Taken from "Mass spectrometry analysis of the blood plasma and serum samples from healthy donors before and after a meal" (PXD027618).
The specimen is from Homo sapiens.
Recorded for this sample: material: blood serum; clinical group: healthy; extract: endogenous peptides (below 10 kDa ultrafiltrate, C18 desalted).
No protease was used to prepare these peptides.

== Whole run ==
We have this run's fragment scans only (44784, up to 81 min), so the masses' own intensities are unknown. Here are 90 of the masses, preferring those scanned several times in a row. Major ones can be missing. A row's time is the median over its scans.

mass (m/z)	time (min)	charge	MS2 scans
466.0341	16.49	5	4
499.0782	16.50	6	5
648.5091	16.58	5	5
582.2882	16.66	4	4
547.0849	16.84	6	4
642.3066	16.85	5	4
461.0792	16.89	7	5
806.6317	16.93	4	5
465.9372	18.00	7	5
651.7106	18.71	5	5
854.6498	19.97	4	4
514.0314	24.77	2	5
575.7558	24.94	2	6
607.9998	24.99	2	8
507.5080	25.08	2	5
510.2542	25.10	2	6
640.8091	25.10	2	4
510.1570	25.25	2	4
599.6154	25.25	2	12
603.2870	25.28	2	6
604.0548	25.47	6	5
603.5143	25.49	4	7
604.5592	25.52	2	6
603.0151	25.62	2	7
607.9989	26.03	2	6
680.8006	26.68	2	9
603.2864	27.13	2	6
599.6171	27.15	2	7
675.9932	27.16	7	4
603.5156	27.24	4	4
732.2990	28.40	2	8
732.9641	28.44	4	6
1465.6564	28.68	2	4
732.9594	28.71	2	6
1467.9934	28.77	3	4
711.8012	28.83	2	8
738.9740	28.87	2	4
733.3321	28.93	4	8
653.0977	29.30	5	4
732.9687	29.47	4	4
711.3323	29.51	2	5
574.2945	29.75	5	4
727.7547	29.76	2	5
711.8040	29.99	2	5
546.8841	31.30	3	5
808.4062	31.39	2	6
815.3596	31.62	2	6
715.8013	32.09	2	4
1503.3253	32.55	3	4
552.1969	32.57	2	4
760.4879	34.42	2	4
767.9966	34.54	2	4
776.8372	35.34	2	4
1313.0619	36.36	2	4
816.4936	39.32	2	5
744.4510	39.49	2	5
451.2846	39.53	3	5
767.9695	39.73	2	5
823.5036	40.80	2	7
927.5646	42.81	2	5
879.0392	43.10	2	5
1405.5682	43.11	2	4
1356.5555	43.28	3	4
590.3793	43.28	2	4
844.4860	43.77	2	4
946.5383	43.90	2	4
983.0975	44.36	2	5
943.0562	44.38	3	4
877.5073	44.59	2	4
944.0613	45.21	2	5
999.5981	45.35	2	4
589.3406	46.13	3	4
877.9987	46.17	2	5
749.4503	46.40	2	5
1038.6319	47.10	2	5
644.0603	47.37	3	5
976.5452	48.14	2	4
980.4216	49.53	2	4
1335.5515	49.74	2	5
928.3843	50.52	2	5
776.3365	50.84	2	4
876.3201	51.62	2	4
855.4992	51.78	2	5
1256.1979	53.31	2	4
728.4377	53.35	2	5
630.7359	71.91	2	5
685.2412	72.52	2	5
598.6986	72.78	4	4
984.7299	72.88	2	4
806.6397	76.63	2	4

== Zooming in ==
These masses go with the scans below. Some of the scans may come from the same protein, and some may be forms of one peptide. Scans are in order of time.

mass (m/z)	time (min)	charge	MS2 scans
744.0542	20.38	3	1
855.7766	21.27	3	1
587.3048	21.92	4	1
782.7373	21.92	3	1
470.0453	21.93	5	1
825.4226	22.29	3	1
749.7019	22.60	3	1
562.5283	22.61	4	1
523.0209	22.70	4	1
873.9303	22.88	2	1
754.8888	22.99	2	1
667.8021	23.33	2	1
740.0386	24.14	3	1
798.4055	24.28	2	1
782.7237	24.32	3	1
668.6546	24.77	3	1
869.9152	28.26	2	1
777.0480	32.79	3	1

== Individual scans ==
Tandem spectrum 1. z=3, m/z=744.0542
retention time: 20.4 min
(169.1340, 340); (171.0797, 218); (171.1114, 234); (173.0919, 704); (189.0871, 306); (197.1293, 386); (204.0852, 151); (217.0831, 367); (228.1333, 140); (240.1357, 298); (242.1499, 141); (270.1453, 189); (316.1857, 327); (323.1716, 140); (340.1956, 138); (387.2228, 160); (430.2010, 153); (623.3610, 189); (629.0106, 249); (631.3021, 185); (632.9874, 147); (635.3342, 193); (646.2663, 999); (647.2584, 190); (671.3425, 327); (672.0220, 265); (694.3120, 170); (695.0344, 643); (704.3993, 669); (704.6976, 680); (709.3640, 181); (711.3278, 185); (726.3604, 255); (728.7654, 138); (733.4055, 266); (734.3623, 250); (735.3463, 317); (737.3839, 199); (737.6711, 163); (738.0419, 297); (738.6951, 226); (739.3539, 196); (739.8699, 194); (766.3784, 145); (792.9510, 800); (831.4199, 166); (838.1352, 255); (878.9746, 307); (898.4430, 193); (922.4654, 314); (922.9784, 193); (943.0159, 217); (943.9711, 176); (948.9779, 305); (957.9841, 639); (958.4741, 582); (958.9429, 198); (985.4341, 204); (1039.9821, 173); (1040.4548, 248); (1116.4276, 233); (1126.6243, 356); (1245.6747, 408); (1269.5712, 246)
Sequences that fit: {"SEEKGDPNKPSGFRSVKAPVT": "90%"}
From: PDZ and LIM domain protein 1 (PDLIM1, O00151)
Fragment assignments: 189.0871: a2, 217.0831: b2, 316.1857: y3, 340.1956: int(PNK), 387.2228: y4, 629.0106: y18^3, 646.2663: b6, 738.0419: precursor-H2O^3, 792.9510: y15^2, 878.9746: y17^2, 922.4654: b17^2, 943.0159: y18^2, 948.9779: b18-H2O^2, 957.9841: b18^2

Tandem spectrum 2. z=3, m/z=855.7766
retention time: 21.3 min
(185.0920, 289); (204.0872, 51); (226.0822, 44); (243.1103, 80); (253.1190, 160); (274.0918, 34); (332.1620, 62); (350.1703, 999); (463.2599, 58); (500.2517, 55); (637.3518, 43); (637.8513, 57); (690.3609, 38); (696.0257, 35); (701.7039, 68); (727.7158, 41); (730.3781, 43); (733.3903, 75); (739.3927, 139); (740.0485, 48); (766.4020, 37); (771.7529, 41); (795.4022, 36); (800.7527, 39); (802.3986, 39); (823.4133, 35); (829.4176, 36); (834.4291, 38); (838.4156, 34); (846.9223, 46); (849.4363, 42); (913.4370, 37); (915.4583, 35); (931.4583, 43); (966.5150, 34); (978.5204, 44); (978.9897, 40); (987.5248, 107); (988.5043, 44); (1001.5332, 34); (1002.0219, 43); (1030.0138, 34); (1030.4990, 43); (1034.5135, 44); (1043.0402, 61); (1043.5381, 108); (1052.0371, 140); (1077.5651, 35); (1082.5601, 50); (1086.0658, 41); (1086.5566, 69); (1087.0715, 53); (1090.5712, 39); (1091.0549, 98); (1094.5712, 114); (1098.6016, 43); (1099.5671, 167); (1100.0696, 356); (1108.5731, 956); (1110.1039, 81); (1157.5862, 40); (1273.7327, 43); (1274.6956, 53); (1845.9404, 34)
Sequences that fit: {"NQKESSKEKIQKSKGDDATLPSF": "90%"}
From: Rho GTPase-activating protein 18 (ARHGAP18, Q8N392)
Fragment assignments: 185.0920: int(PS), 226.0822: b2-NH3, 243.1103: b2, 253.1190: y2, 332.1620: y3-H2O, 350.1703: y3, 463.2599: y4, 500.2517: b4, 802.3986: b7, 913.4370: b8-H2O, 931.4583: b8, 1001.5332: b18^2, 1043.0402: b19-H2O^2, 1043.5381: b19-NH3^2, 1052.0371: b19^2, 1099.5671: b20-H2O^2, 1100.0696: b20-NH3^2, 1108.5731: b20^2

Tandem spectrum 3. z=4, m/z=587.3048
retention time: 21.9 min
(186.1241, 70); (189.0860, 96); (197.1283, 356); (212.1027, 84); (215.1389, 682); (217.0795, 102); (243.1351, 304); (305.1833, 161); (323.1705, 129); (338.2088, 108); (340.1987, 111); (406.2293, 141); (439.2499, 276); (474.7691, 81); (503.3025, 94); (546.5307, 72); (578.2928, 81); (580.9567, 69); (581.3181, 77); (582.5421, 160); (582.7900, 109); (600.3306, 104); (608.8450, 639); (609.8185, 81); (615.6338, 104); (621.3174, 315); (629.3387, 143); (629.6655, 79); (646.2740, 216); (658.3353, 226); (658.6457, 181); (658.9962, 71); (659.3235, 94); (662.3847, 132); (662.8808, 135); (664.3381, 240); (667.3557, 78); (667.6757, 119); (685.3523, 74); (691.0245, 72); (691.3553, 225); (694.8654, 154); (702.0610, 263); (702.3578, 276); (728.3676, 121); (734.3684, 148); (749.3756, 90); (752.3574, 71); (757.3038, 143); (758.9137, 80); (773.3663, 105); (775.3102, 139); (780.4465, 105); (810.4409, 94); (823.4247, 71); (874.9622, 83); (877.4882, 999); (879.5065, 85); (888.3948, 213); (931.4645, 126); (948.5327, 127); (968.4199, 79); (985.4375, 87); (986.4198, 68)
Sequences that fit: {"EILESEEKGDPNKPSGFRSVK": "99%"}
From: PDZ and LIM domain protein 1 (PDLIM1, O00151)
Fragment assignments: 186.1241: int(KG), 189.0860: int(ES-CO), 212.1027: int(PN), 215.1389: a2, 217.0795: int(ES), 243.1351: b2, 338.2088: b3-H2O, 340.1987: int(PNK), 406.2293: y11^3, 439.2499: y8^2, 503.3025: y9^2, 582.7900: precursor-H2O^4, 600.3306: y11-NH3^2, 608.8450: y11^2, 621.3174: y17^3, 664.3381: y18^3, 694.8654: y13^2, 758.9137: y14^2, 780.4465: y7, 823.4247: y15^2, 877.4882: y8, 931.4645: y17^2

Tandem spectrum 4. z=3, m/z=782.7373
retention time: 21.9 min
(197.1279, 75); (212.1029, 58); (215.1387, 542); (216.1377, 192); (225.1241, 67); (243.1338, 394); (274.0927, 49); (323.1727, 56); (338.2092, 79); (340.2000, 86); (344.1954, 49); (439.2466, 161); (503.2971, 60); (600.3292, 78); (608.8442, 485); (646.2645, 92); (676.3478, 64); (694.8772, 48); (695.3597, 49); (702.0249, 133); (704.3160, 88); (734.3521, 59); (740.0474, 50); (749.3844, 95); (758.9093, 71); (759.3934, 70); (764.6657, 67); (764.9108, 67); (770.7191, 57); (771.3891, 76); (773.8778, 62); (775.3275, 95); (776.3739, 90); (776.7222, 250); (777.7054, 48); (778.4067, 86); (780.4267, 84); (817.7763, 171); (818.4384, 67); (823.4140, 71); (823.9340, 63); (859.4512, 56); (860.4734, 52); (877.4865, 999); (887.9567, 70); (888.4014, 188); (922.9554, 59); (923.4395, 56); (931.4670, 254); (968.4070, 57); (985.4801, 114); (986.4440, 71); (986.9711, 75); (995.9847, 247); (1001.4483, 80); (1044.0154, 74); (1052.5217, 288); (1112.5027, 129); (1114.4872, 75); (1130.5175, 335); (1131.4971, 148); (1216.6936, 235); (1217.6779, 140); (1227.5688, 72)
The same neutral mass as scan 3, at another charge and at about the same time. The peaks in common include that scan's b2, y8, y8^2, y9^2, y11^2, y13^2, y14^2 and y17^2.
Sequences that fit: {"EILESEEKGDPNKPSGFRSVK": "99%"}
From: PDZ and LIM domain protein 1 (PDLIM1, O00151)
Fragment assignments: 212.1029: int(PN), 215.1387: a2, 225.1241: b2-H2O, 243.1338: b2, 338.2092: b3-H2O, 439.2466: y8^2, 503.2971: y9^2, 600.3292: y11-NH3^2, 608.8442: y11^2, 694.8772: y13^2, 702.0249: y19^3, 758.9093: y14^2, 776.7222: precursor-H2O^3, 780.4267: y7, 860.4734: y8-NH3, 877.4865: y8, 887.9567: y16^2, 922.9554: y17-NH3^2, 931.4670: y17^2, 986.9711: y18-H2O^2, 995.9847: y18^2, 1044.0154: y19-NH3^2, 1052.5217: y19^2, 1112.5027: b10-H2O, 1130.5175: b10, 1216.6936: y11, 1227.5688: b11

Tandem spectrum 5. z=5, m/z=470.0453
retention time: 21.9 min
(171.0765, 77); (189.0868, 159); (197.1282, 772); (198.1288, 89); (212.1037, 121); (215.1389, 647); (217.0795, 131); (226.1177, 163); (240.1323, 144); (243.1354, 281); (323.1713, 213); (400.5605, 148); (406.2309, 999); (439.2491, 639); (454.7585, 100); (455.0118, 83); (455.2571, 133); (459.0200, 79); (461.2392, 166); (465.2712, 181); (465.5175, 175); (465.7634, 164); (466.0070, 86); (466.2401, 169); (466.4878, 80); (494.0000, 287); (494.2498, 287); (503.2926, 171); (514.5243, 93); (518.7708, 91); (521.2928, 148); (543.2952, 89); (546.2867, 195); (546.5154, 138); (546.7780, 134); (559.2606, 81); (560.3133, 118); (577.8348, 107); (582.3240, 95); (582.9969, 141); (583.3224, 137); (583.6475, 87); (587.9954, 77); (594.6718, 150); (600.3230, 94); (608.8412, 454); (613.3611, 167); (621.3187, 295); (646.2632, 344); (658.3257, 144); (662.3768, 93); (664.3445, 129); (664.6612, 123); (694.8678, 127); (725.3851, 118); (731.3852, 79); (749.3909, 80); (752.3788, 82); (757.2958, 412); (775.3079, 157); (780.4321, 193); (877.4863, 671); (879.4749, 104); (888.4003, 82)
Same neutral mass as scan 3, at another charge and at about the same time. Recurring here: scan 3's y8, y8^2, y9^2, y11^2, y11^3, y13^2, y17^3 and y18^3.
Sequences that fit: {"EILESEEKGDPNKPSGFRSVK": "90%"}
From: PDZ and LIM domain protein 1 (PDLIM1, O00151)
Fragment assignments: 215.1389: a2, 243.1354: b2, 406.2309: y11^3, 439.2491: y8^2, 503.2926: y9^2, 560.3133: y10^2, 600.3230: y11-NH3^2, 608.8412: y11^2, 621.3187: y17^3, 664.3445: y18^3, 694.8678: y13^2, 780.4321: y7, 877.4863: y8

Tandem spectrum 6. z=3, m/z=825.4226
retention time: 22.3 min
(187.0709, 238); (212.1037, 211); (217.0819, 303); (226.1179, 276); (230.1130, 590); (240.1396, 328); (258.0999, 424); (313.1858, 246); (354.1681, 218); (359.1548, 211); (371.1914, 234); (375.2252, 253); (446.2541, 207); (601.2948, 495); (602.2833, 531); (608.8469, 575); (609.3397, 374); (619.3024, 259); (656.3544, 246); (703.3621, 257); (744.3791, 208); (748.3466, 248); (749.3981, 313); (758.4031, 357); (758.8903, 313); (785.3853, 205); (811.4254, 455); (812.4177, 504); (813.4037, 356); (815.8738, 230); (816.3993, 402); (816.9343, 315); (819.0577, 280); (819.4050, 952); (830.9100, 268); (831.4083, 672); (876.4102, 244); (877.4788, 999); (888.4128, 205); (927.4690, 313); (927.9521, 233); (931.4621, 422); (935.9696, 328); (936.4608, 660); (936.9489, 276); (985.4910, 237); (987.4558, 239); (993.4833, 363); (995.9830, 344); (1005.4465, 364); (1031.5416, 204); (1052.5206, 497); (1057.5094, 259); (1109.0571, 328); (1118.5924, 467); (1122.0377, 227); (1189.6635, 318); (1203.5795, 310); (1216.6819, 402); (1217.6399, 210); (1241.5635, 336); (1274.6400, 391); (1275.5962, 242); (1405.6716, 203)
Relative to scan 5, this peptide measures about 128.06 Da heavier. Recurring here: that scan's y8 and y11^2. Moved by the same mass: scan 5's b2 to 371.1914 (b3 here).
Sequences that fit: {"QEILESEEKGDPNKPSGFRSVK": "90%"}
From: PDZ and LIM domain protein 1 (PDLIM1, O00151)
Fragment assignments: 230.1130: a2, 313.1858: int(KPS), 354.1681: b3-NH3, 371.1914: b3, 608.8469: y11^2, 819.4050: precursor-H2O^3, 877.4788: y8, 931.4621: y17^2, 987.4558: y18-NH3^2, 993.4833: b18^2, 995.9830: y18^2, 1052.5206: y19^2, 1109.0571: y20^2, 1216.6819: y11, 1241.5635: b11-NH3

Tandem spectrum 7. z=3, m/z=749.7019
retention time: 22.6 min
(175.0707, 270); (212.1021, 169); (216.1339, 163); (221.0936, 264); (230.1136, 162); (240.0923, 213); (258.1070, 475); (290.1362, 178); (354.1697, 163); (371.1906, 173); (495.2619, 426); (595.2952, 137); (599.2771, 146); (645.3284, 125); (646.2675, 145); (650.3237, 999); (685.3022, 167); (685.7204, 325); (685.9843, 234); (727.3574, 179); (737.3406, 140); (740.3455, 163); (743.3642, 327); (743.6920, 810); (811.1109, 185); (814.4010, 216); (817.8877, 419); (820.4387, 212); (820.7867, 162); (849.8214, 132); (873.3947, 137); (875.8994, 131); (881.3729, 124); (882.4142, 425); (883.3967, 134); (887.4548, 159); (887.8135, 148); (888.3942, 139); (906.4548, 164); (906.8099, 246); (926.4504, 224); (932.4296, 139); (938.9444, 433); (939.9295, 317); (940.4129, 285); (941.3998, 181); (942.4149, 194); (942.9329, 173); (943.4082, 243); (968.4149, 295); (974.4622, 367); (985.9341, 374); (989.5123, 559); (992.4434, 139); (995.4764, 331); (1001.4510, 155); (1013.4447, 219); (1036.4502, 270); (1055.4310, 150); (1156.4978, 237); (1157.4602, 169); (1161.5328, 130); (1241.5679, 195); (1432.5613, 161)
Compared with scan 6, the neutral mass is about 227.16 Da lighter. The peaks in common include scan 6's b3. Shifted by that mass, divided by the ion's charge: that scan's y8 to 650.3237 (y6 here), y11 to 989.5123 (y9 here), y11^2 to 495.2619 (y9^2 here), y17^2 to 817.8877 (y15^2 here), y18^2 to 882.4142 (y16^2 here).
Sequences that fit: {"QEILESEEKGDPNKPSGFRS": "90%"}
From: PDZ and LIM domain protein 1 (PDLIM1, O00151)
Fragment assignments: 230.1136: a2, 240.0923: b2-H2O, 258.1070: b2, 354.1697: b3-NH3, 371.1906: b3, 495.2619: y9^2, 645.3284: y12^2, 650.3237: y6, 743.6920: precursor-H2O^3, 817.8877: y15^2, 873.3947: y16-H2O^2, 882.4142: y16^2, 938.9444: y17^2, 940.4129: b8-H2O, 941.3998: b8-NH3, 989.5123: y9

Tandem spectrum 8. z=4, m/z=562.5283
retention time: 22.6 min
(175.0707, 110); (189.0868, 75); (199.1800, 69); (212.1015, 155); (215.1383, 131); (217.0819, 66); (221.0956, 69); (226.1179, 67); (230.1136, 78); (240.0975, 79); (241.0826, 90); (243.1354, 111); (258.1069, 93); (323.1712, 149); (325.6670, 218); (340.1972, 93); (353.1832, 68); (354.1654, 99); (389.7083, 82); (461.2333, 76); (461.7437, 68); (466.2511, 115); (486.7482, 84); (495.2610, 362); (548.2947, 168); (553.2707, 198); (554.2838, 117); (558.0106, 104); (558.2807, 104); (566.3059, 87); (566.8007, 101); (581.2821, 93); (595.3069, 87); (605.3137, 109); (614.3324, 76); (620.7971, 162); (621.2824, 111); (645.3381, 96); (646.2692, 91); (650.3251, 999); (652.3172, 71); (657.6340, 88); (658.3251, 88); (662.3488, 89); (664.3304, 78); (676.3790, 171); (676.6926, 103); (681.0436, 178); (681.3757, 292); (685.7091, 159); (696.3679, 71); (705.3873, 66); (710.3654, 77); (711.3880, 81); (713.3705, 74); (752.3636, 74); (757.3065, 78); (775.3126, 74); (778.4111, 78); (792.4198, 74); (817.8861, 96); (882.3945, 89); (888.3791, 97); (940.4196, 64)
Same neutral mass as scan 7, in a different charge state and at about the same time. Recurring here: that scan's b2, y6, y9^2, y12^2 and y15^2.
Sequences that fit: {"QEILESEEKGDPNKPSGFRS": "90%"}
From: PDZ and LIM domain protein 1 (PDLIM1, O00151)
Fragment assignments: 189.0868: int(ES-CO), 212.1015: int(PN), 217.0819: int(ES), 230.1136: a2, 240.0975: b2-H2O, 241.0826: b2-NH3, 258.1069: b2, 325.6670: y6^2, 340.1972: int(PNK), 353.1832: b3-H2O, 354.1654: b3-NH3, 389.7083: y7^2, 486.7482: y9-NH3^2, 495.2610: y9^2, 553.2707: y5, 558.2807: precursor-NH3^4, 581.2821: y11^2, 595.3069: b5-H2O, 620.7971: b11-H2O^2, 621.2824: b11-NH3^2, 645.3381: y12^2, 650.3251: y6, 778.4111: y7, 817.8861: y15^2, 940.4196: b8-H2O

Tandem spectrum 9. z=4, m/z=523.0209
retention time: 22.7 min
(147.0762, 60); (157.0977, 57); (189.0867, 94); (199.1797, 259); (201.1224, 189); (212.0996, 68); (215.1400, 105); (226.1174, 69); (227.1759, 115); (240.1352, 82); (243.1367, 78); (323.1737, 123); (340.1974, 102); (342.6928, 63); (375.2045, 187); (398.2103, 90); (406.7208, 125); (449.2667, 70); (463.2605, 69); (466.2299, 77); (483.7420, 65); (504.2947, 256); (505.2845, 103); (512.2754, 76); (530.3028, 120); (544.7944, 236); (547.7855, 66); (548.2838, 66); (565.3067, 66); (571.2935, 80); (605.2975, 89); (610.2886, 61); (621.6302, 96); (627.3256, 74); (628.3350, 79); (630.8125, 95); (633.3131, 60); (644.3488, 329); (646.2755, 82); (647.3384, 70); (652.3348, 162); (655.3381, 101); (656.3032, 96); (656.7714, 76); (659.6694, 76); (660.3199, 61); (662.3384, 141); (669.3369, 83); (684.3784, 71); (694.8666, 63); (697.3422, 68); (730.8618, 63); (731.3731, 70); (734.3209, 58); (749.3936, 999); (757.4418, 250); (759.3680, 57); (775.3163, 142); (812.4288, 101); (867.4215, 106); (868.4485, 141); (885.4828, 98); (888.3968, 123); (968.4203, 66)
Sequences that fit: {"ILESEEKGDPNKPSGFRSV": "90%"}
From: PDZ and LIM domain protein 1 (PDLIM1, O00151)
Fragment assignments: 199.1797: a2, 227.1759: b2, 340.1974: int(PNK), 375.2045: y7^2, 544.7944: y10^2, 548.2838: y5-NH3, 565.3067: y5, 621.6302: y17^3, 630.8125: y12^2, 652.3348: y6, 694.8666: y13^2, 731.3731: y7-H2O, 749.3936: y7, 867.4215: y16^2, 868.4485: b8-H2O
Probably mixed in: FKSHALQLNNRQI, charge 3, m/z 523.63; its peaks: 530.3028: y4, 571.2935: b5, 644.3488: y5, 684.3784: b6, 885.4828: y7

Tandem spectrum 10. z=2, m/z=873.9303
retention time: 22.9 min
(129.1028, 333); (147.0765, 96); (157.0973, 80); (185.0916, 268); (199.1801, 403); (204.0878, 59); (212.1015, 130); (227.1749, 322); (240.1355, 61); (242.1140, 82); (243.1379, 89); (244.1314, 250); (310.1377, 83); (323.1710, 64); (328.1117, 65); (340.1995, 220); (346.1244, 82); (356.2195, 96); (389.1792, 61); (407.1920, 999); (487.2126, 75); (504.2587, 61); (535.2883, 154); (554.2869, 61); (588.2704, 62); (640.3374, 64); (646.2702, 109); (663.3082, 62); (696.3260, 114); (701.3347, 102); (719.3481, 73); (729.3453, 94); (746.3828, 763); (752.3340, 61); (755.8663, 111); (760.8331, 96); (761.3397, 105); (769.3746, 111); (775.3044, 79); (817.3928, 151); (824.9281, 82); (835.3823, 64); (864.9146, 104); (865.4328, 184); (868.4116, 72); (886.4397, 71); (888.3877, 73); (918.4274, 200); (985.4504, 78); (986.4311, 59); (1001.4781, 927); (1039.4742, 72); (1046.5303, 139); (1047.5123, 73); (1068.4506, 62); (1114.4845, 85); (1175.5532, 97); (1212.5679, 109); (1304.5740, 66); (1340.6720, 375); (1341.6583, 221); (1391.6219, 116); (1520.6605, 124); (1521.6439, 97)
Compared with scan 9, the neutral mass is about 342.21 Da lighter. The peaks in common include scan 9's b2. Moved by the same mass, divided by the ion's charge: that scan's y7 to 407.1920 (y4 here), y16^2 to 696.3260 (y13^2 here).
Sequences that fit: {"ILESEEKGDPNKPSGF": "99%"}
From: PDZ and LIM domain protein 1 (PDLIM1, O00151)
Fragment assignments: 157.0973: int(PS-CO), 185.0916: int(PS), 199.1801: a2, 212.1015: int(PN), 227.1749: b2, 242.1140: int(PSG), 310.1377: y3, 328.1117: int(ESE-H2O), 340.1995: int(PNK), 346.1244: int(ESE), 356.2195: b3, 389.1792: y4-H2O, 407.1920: y4, 535.2883: y5, 554.2869: b5-H2O, 696.3260: y13^2, 701.3347: b6, 729.3453: y7-NH3, 746.3828: y7, 752.3340: y14-NH3^2, 760.8331: y14^2, 761.3397: y14^2 isotope, 817.3928: y15^2, 864.9146: precursor-H2O^2, 865.4328: precursor-NH3^2, 886.4397: b8, 918.4274: y9, 1001.4781: b9, 1046.5303: y10, 1175.5532: y11, 1212.5679: b11, 1340.6720: b12, 1391.6219: y13, 1520.6605: y14

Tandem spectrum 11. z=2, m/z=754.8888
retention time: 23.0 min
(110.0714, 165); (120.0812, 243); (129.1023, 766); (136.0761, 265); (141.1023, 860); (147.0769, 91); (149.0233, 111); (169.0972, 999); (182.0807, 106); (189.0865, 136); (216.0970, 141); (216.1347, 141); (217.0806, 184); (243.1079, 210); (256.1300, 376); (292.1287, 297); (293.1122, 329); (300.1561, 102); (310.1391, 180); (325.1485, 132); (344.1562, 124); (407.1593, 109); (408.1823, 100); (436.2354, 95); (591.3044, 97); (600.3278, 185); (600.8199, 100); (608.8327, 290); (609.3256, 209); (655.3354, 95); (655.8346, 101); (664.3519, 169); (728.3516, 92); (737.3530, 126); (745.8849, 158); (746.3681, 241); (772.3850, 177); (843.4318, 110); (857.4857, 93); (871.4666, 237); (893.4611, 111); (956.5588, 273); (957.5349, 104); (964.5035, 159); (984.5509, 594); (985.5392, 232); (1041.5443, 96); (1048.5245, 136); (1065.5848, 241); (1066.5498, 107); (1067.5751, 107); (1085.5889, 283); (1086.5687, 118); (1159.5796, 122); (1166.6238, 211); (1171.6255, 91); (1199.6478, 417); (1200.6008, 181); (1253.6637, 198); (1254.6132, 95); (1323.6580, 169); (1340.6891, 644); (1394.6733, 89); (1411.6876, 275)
Sequences that fit: {"PASSTTARVITNQY": "99%"}
From: PDZ and LIM domain protein 1 (PDLIM1, O00151)
Fragment assignments: 136.0761: imm Y, 141.1023: a2, 169.0972: b2, 182.0807: y1, 189.0865: int(ST), 216.0970: int(TN), 243.1079: int(NQ), 256.1300: b3, 292.1287: y2-H2O, 293.1122: y2-NH3, 310.1391: y2, 325.1485: b4-H2O, 344.1562: int(TNQ), 407.1593: y3-NH3, 436.2354: b9^2, 600.3278: b12^2, 655.3354: b13-H2O^2, 655.8346: b13-NH3^2, 664.3519: b13^2, 745.8849: precursor-H2O^2, 746.3681: precursor-NH3^2, 772.3850: b8, 871.4666: b9, 956.5588: a10, 964.5035: y8, 984.5509: b10, 1048.5245: y9-NH3, 1065.5848: y9, 1067.5751: b11-H2O, 1085.5889: b11, 1166.6238: y10, 1199.6478: b12, 1253.6637: y11, 1323.6580: y12-NH3, 1340.6891: y12, 1394.6733: y13-NH3

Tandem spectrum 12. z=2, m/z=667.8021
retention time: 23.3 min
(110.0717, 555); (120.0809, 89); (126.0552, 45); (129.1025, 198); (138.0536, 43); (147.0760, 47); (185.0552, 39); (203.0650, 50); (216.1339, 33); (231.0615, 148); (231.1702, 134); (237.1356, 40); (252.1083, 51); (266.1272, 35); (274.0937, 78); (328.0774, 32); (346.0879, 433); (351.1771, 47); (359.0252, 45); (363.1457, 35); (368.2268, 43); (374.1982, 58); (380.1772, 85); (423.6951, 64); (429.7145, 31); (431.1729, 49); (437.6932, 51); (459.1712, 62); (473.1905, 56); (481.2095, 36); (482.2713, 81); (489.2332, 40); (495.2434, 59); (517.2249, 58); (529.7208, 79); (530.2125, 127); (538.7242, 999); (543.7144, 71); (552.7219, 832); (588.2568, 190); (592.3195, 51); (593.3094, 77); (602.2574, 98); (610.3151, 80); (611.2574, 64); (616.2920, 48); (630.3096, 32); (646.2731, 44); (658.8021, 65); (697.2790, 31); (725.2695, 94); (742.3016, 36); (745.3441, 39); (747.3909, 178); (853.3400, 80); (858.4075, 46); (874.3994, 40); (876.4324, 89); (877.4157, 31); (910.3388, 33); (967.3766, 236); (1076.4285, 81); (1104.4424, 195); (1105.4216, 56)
Sequences that fit: {"DDDLEHQGGHVL": "99%"}
From: Kininogen-1 (KNG1, P01042)
Fragment assignments: 110.0717: imm H, 203.0650: a2, 231.0615: b2, 231.1702: y2, 237.1356: int(HV), 252.1083: int(GGH), 266.1272: int(HQ), 328.0774: b3-H2O, 346.0879: b3, 351.1771: int(GGHV), 363.1457: b6^2, 368.2268: y3, 374.1982: y7^2, 429.7145: y8-H2O^2, 459.1712: b4, 473.1905: int(DDLE), 482.2713: y5, 543.7144: b10-H2O^2, 552.7219: b10^2, 593.3094: y6-NH3, 602.2574: b11^2, 658.8021: precursor-H2O^2, 697.2790: a6, 725.2695: b6, 747.3909: y7, 853.3400: b7, 876.4324: y8, 967.3766: b9, 1104.4424: b10

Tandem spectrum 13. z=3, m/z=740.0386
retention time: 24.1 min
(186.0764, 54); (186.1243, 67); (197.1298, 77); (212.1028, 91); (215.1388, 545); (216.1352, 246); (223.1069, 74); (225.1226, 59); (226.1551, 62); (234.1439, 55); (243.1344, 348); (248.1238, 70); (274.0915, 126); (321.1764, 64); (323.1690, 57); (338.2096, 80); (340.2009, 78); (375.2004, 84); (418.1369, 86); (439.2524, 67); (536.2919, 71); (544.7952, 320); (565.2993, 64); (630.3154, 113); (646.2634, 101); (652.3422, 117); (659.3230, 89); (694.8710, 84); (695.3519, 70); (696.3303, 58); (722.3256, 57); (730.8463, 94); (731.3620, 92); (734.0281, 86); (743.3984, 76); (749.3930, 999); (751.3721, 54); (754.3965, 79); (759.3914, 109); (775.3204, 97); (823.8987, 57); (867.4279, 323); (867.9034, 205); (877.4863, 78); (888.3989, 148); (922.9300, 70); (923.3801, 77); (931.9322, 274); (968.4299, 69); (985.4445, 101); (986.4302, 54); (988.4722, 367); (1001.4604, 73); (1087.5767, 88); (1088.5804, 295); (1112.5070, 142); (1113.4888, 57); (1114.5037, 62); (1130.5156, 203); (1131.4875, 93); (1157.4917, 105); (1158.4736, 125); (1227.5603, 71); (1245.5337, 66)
Against scan 4, the neutral mass is about 128.10 Da lighter. Shared peaks include scan 4's b2, b10 and b11. Moved by the same mass, divided by the ion's charge: that scan's y7 to 652.3422 (y6 here), y8 to 749.3930 (y7 here), y8^2 to 375.2004 (y7^2 here), y9^2 to 439.2524 (y8^2 here), y11 to 1088.5804 (y10 here).
Sequences that fit: {"EILESEEKGDPNKPSGFRSV": "99%"}
From: PDZ and LIM domain protein 1 (PDLIM1, O00151)
Fragment assignments: 186.1243: int(KG), 212.1028: int(PN), 215.1388: a2, 225.1226: b2-H2O, 226.1551: int(KP), 243.1344: b2, 338.2096: b3-H2O, 375.2004: y7^2, 439.2524: y8^2, 536.2919: y10-NH3^2, 544.7952: y10^2, 565.2993: y5, 652.3422: y6, 659.3230: y18^3, 694.8710: y13^2, 734.0281: precursor-H2O^3, 749.3930: y7, 759.3914: y14^2, 823.8987: y15^2, 867.4279: y16^2, 877.4863: y8, 922.9300: y17-H2O^2, 931.9322: y17^2, 988.4722: y18^2, 1088.5804: y10, 1112.5070: b10-H2O, 1113.4888: b10-NH3, 1130.5156: b10, 1227.5603: b11

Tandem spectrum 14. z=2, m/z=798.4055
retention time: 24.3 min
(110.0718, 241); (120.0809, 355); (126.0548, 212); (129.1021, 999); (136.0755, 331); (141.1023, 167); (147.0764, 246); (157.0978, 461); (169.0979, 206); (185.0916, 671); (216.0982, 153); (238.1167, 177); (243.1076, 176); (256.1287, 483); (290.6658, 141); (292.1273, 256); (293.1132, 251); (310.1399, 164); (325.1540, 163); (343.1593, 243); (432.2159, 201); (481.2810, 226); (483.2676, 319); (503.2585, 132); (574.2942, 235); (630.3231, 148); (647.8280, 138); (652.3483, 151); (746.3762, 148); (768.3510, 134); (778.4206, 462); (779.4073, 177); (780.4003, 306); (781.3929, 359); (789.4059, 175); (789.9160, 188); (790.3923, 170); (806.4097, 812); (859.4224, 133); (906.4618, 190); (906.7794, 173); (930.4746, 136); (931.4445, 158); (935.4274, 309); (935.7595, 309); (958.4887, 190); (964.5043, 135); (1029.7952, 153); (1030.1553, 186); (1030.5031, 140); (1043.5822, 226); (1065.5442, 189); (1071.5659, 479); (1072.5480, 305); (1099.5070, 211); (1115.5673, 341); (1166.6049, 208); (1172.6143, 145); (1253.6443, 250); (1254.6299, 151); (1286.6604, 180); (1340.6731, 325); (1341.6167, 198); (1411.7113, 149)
Relative to scan 11, this peptide measures about 87.03 Da heavier. Shared peaks include scan 11's y2, y8, y10, y11 and y12. Shifted by that mass: that scan's b2 to 256.1287 (b3 here), b3 to 343.1593 (b4 here), b8 to 859.4224 (b9 here), b9 to 958.4887 (b10 here), b10 to 1071.5659 (b11 here).
Sequences that fit: {"SPASSTTARVITNQY": "99%"}
From: PDZ and LIM domain protein 1 (PDLIM1, O00151)
Fragment assignments: 136.0755: imm Y, 157.0978: a2, 185.0916: b2, 238.1167: b3-H2O, 256.1287: b3, 292.1273: y2-H2O, 293.1132: y2-NH3, 310.1399: y2, 325.1540: b4-H2O, 343.1593: b4, 746.3762: y14-NH3^2, 789.4059: precursor-H2O^2, 859.4224: b9, 958.4887: b10, 964.5043: y8, 1043.5822: a11, 1071.5659: b11, 1166.6049: y10, 1172.6143: b12, 1253.6443: y11, 1286.6604: b13, 1340.6731: y12, 1411.7113: y13

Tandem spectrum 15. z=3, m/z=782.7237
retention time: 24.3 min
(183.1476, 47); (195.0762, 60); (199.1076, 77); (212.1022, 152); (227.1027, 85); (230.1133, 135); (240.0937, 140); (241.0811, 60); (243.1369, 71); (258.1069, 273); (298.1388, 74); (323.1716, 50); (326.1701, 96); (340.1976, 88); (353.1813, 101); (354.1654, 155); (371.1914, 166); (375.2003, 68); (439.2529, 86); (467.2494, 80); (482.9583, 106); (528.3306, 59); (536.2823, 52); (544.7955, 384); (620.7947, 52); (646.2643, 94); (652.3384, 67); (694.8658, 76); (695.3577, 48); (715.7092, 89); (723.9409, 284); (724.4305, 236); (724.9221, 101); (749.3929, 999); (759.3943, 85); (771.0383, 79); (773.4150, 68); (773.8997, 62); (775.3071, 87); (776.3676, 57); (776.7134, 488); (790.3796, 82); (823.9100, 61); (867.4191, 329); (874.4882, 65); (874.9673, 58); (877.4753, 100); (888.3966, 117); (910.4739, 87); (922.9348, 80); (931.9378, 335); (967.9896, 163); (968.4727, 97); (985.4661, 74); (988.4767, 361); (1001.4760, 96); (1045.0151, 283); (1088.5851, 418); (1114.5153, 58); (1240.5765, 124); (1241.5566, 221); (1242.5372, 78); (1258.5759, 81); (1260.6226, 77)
Against scan 8, this peptide measures about 99.07 Da heavier. The peaks in common include that scan's b2. Shifted by that mass, divided by the ion's charge: that scan's y5 to 652.3384 (y6 here), y6 to 749.3929 (y7 here), y6^2 to 375.2003 (y7^2 here), y7 to 877.4753 (y8 here), y9^2 to 544.7955 (y10^2 here).
Sequences that fit: {"QEILESEEKGDPNKPSGFRSV": "99%"}
From: PDZ and LIM domain protein 1 (PDLIM1, O00151)
Fragment assignments: 212.1022: int(PN), 230.1133: a2, 240.0937: b2-H2O, 241.0811: b2-NH3, 258.1069: b2, 340.1976: int(PNK), 353.1813: b3-H2O, 354.1654: b3-NH3, 371.1914: b3, 375.2003: y7^2, 439.2529: y8^2, 467.2494: b4-NH3, 536.2823: y10-NH3^2, 544.7955: y10^2, 620.7947: b11-H2O^2, 652.3384: y6, 694.8658: y13^2, 749.3929: y7, 759.3943: y14^2, 776.7134: precursor-H2O^3, 790.3796: b14-H2O^2, 823.9100: y15^2, 867.4191: y16^2, 877.4753: y8, 922.9348: y17-H2O^2, 931.9378: y17^2, 988.4767: y18^2, 1045.0151: y19^2, 1088.5851: y10, 1240.5765: b11-H2O, 1241.5566: b11-NH3, 1258.5759: b11, 1260.6226: y12

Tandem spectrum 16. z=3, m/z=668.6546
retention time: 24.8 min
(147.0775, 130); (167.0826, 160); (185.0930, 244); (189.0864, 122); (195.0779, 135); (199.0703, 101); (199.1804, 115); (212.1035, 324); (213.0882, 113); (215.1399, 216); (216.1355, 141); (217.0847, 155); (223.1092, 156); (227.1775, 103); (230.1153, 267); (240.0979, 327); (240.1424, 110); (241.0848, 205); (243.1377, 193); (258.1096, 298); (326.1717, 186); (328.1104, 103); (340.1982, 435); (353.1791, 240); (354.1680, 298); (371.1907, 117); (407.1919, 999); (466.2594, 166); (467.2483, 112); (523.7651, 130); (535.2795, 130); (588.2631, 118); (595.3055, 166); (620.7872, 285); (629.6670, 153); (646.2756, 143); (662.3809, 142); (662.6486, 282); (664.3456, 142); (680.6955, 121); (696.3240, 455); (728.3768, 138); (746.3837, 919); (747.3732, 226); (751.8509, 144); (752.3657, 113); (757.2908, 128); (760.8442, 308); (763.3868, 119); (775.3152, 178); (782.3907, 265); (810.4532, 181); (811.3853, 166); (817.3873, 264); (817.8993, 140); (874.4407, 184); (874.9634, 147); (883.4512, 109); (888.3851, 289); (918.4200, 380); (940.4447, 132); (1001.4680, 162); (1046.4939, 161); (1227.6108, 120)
Against scan 7, this peptide measures about 243.14 Da lighter. Recurring here: that scan's b2 and b3. Moved by the same mass, divided by the ion's charge: scan 7's y6 to 407.1919 (y4 here), y9 to 746.3837 (y7 here), y12^2 to 523.7651 (y10^2 here), y15^2 to 696.3240 (y13^2 here), y16^2 to 760.8442 (y14^2 here).
Sequences that fit: {"QEILESEEKGDPNKPSGF": "99%"}
From: PDZ and LIM domain protein 1 (PDLIM1, O00151)
Fragment assignments: 167.0826: int(PS-H2O), 185.0930: int(PS), 212.1035: int(PN), 213.0882: int(DP), 223.1092: y2, 230.1153: a2, 240.0979: b2-H2O, 241.0848: b2-NH3, 258.1096: b2, 340.1982: int(PNK), 353.1791: b3-H2O, 354.1680: b3-NH3, 371.1907: b3, 407.1919: y4, 466.2594: b4-H2O, 467.2483: b4-NH3, 523.7651: y10^2, 535.2795: y5, 595.3055: b5-H2O, 620.7872: b11-H2O^2, 662.6486: precursor-H2O^3, 696.3240: y13^2, 728.3768: y7-H2O, 746.3837: y7, 751.8509: y14-H2O^2, 760.8442: y14^2, 811.3853: b7-H2O, 817.3873: y15^2, 918.4200: y9

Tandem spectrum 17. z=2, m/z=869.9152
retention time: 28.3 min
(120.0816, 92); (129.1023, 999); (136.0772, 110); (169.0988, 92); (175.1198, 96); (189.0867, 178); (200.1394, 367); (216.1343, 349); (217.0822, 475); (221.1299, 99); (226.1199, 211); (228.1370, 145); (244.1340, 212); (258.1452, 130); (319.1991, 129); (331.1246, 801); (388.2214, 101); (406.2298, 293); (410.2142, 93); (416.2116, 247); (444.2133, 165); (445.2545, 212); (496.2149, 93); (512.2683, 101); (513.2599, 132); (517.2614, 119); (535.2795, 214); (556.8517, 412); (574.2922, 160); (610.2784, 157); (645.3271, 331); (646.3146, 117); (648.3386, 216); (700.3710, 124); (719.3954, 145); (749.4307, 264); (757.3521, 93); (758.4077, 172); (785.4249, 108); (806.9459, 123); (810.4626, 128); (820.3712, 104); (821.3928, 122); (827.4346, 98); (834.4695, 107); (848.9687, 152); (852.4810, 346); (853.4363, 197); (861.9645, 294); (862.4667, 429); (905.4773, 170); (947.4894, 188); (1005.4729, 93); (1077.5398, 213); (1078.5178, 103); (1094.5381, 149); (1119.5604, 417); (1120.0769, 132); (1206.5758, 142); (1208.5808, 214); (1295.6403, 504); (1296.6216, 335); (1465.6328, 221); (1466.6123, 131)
Sequences that fit: {"SENISNFNNALESKTA": "99%"}
From: PDZ and LIM domain protein 1 (PDLIM1, O00151)
Fragment assignments: 120.0816: imm F, 189.0867: a2, 217.0822: b2, 319.1991: y3, 331.1246: b3, 388.2214: y4-H2O, 406.2298: y4, 416.2116: a4, 444.2133: b4, 517.2614: y5-H2O, 535.2795: y5, 719.3954: y7, 947.4894: y9, 1077.5398: y10-NH3, 1094.5381: y10, 1208.5808: y11, 1295.6403: y12

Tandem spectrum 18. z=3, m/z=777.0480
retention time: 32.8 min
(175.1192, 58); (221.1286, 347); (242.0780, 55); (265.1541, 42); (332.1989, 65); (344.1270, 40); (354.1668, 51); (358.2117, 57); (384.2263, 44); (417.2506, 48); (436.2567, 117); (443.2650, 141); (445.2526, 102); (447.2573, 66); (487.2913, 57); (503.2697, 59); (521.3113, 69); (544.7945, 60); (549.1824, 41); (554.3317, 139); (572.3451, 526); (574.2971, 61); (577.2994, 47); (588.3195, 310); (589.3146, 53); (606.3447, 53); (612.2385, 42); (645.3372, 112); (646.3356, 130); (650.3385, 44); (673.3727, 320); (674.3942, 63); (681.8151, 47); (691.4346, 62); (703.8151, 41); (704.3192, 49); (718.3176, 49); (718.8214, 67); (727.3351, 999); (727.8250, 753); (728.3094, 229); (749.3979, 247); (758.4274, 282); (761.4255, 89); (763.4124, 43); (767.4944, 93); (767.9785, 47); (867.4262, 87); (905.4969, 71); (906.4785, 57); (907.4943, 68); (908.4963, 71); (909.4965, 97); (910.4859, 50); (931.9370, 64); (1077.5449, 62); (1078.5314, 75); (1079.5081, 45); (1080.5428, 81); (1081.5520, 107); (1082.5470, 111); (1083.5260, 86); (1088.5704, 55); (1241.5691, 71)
Relative to scan 15, this peptide measures about 17.03 Da lighter. Recurring here: that scan's y7, y10, y10^2, y16^2 and y17^2. Moved by the same mass: scan 15's b3 to 354.1668, b11 to 1241.5691.
Sequences that fit: {"(pyro)-QEILESEEKGDPNKPSGFRSV": "90%"}
From: PDZ and LIM domain protein 1 (PDLIM1, O00151)
Fragment assignments: 354.1668: b3, 544.7945: y10^2, 718.3176: b13-NH3^2, 718.8214: b13-NH3^2 isotope, 749.3979: y7, 867.4262: y16^2, 931.9370: y17^2, 1088.5704: y10, 1241.5691: b11

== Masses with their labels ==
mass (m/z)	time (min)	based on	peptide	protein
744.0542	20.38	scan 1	SEEKGDPNKPSGFRSVKAPVT	PDLIM1
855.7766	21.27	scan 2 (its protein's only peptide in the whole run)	NQKESSKEKIQKSKGDDATLPSF	ARHGAP18 (rests on one peptide)
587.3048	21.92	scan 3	EILESEEKGDPNKPSGFRSVK	PDLIM1
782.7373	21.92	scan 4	EILESEEKGDPNKPSGFRSVK	PDLIM1
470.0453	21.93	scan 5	EILESEEKGDPNKPSGFRSVK	PDLIM1
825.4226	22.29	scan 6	QEILESEEKGDPNKPSGFRSVK	PDLIM1
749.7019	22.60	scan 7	QEILESEEKGDPNKPSGFRS	PDLIM1
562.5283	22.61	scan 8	QEILESEEKGDPNKPSGFRS	PDLIM1
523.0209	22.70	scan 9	ILESEEKGDPNKPSGFRSV	PDLIM1
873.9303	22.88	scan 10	ILESEEKGDPNKPSGF	PDLIM1
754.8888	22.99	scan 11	PASSTTARVITNQY	PDLIM1
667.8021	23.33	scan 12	DDDLEHQGGHVL	KNG1
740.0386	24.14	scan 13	EILESEEKGDPNKPSGFRSV	PDLIM1
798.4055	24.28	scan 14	SPASSTTARVITNQY	PDLIM1
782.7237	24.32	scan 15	QEILESEEKGDPNKPSGFRSV	PDLIM1
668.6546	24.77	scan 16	QEILESEEKGDPNKPSGF	PDLIM1
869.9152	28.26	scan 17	SENISNFNNALESKTA	PDLIM1
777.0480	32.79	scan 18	(pyro)-QEILESEEKGDPNKPSGFRSV	PDLIM1

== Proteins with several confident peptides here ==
- Scans 1, 3, 4, 5, 6, 7, 8, 9, 10, 11, 13, 14, 15, 16, 17 and 18: 12 peptides of PDZ and LIM domain protein 1 (PDLIM1, O00151). These scans cover residues 130-144, 153-168 and 220-245 of its 329 residues.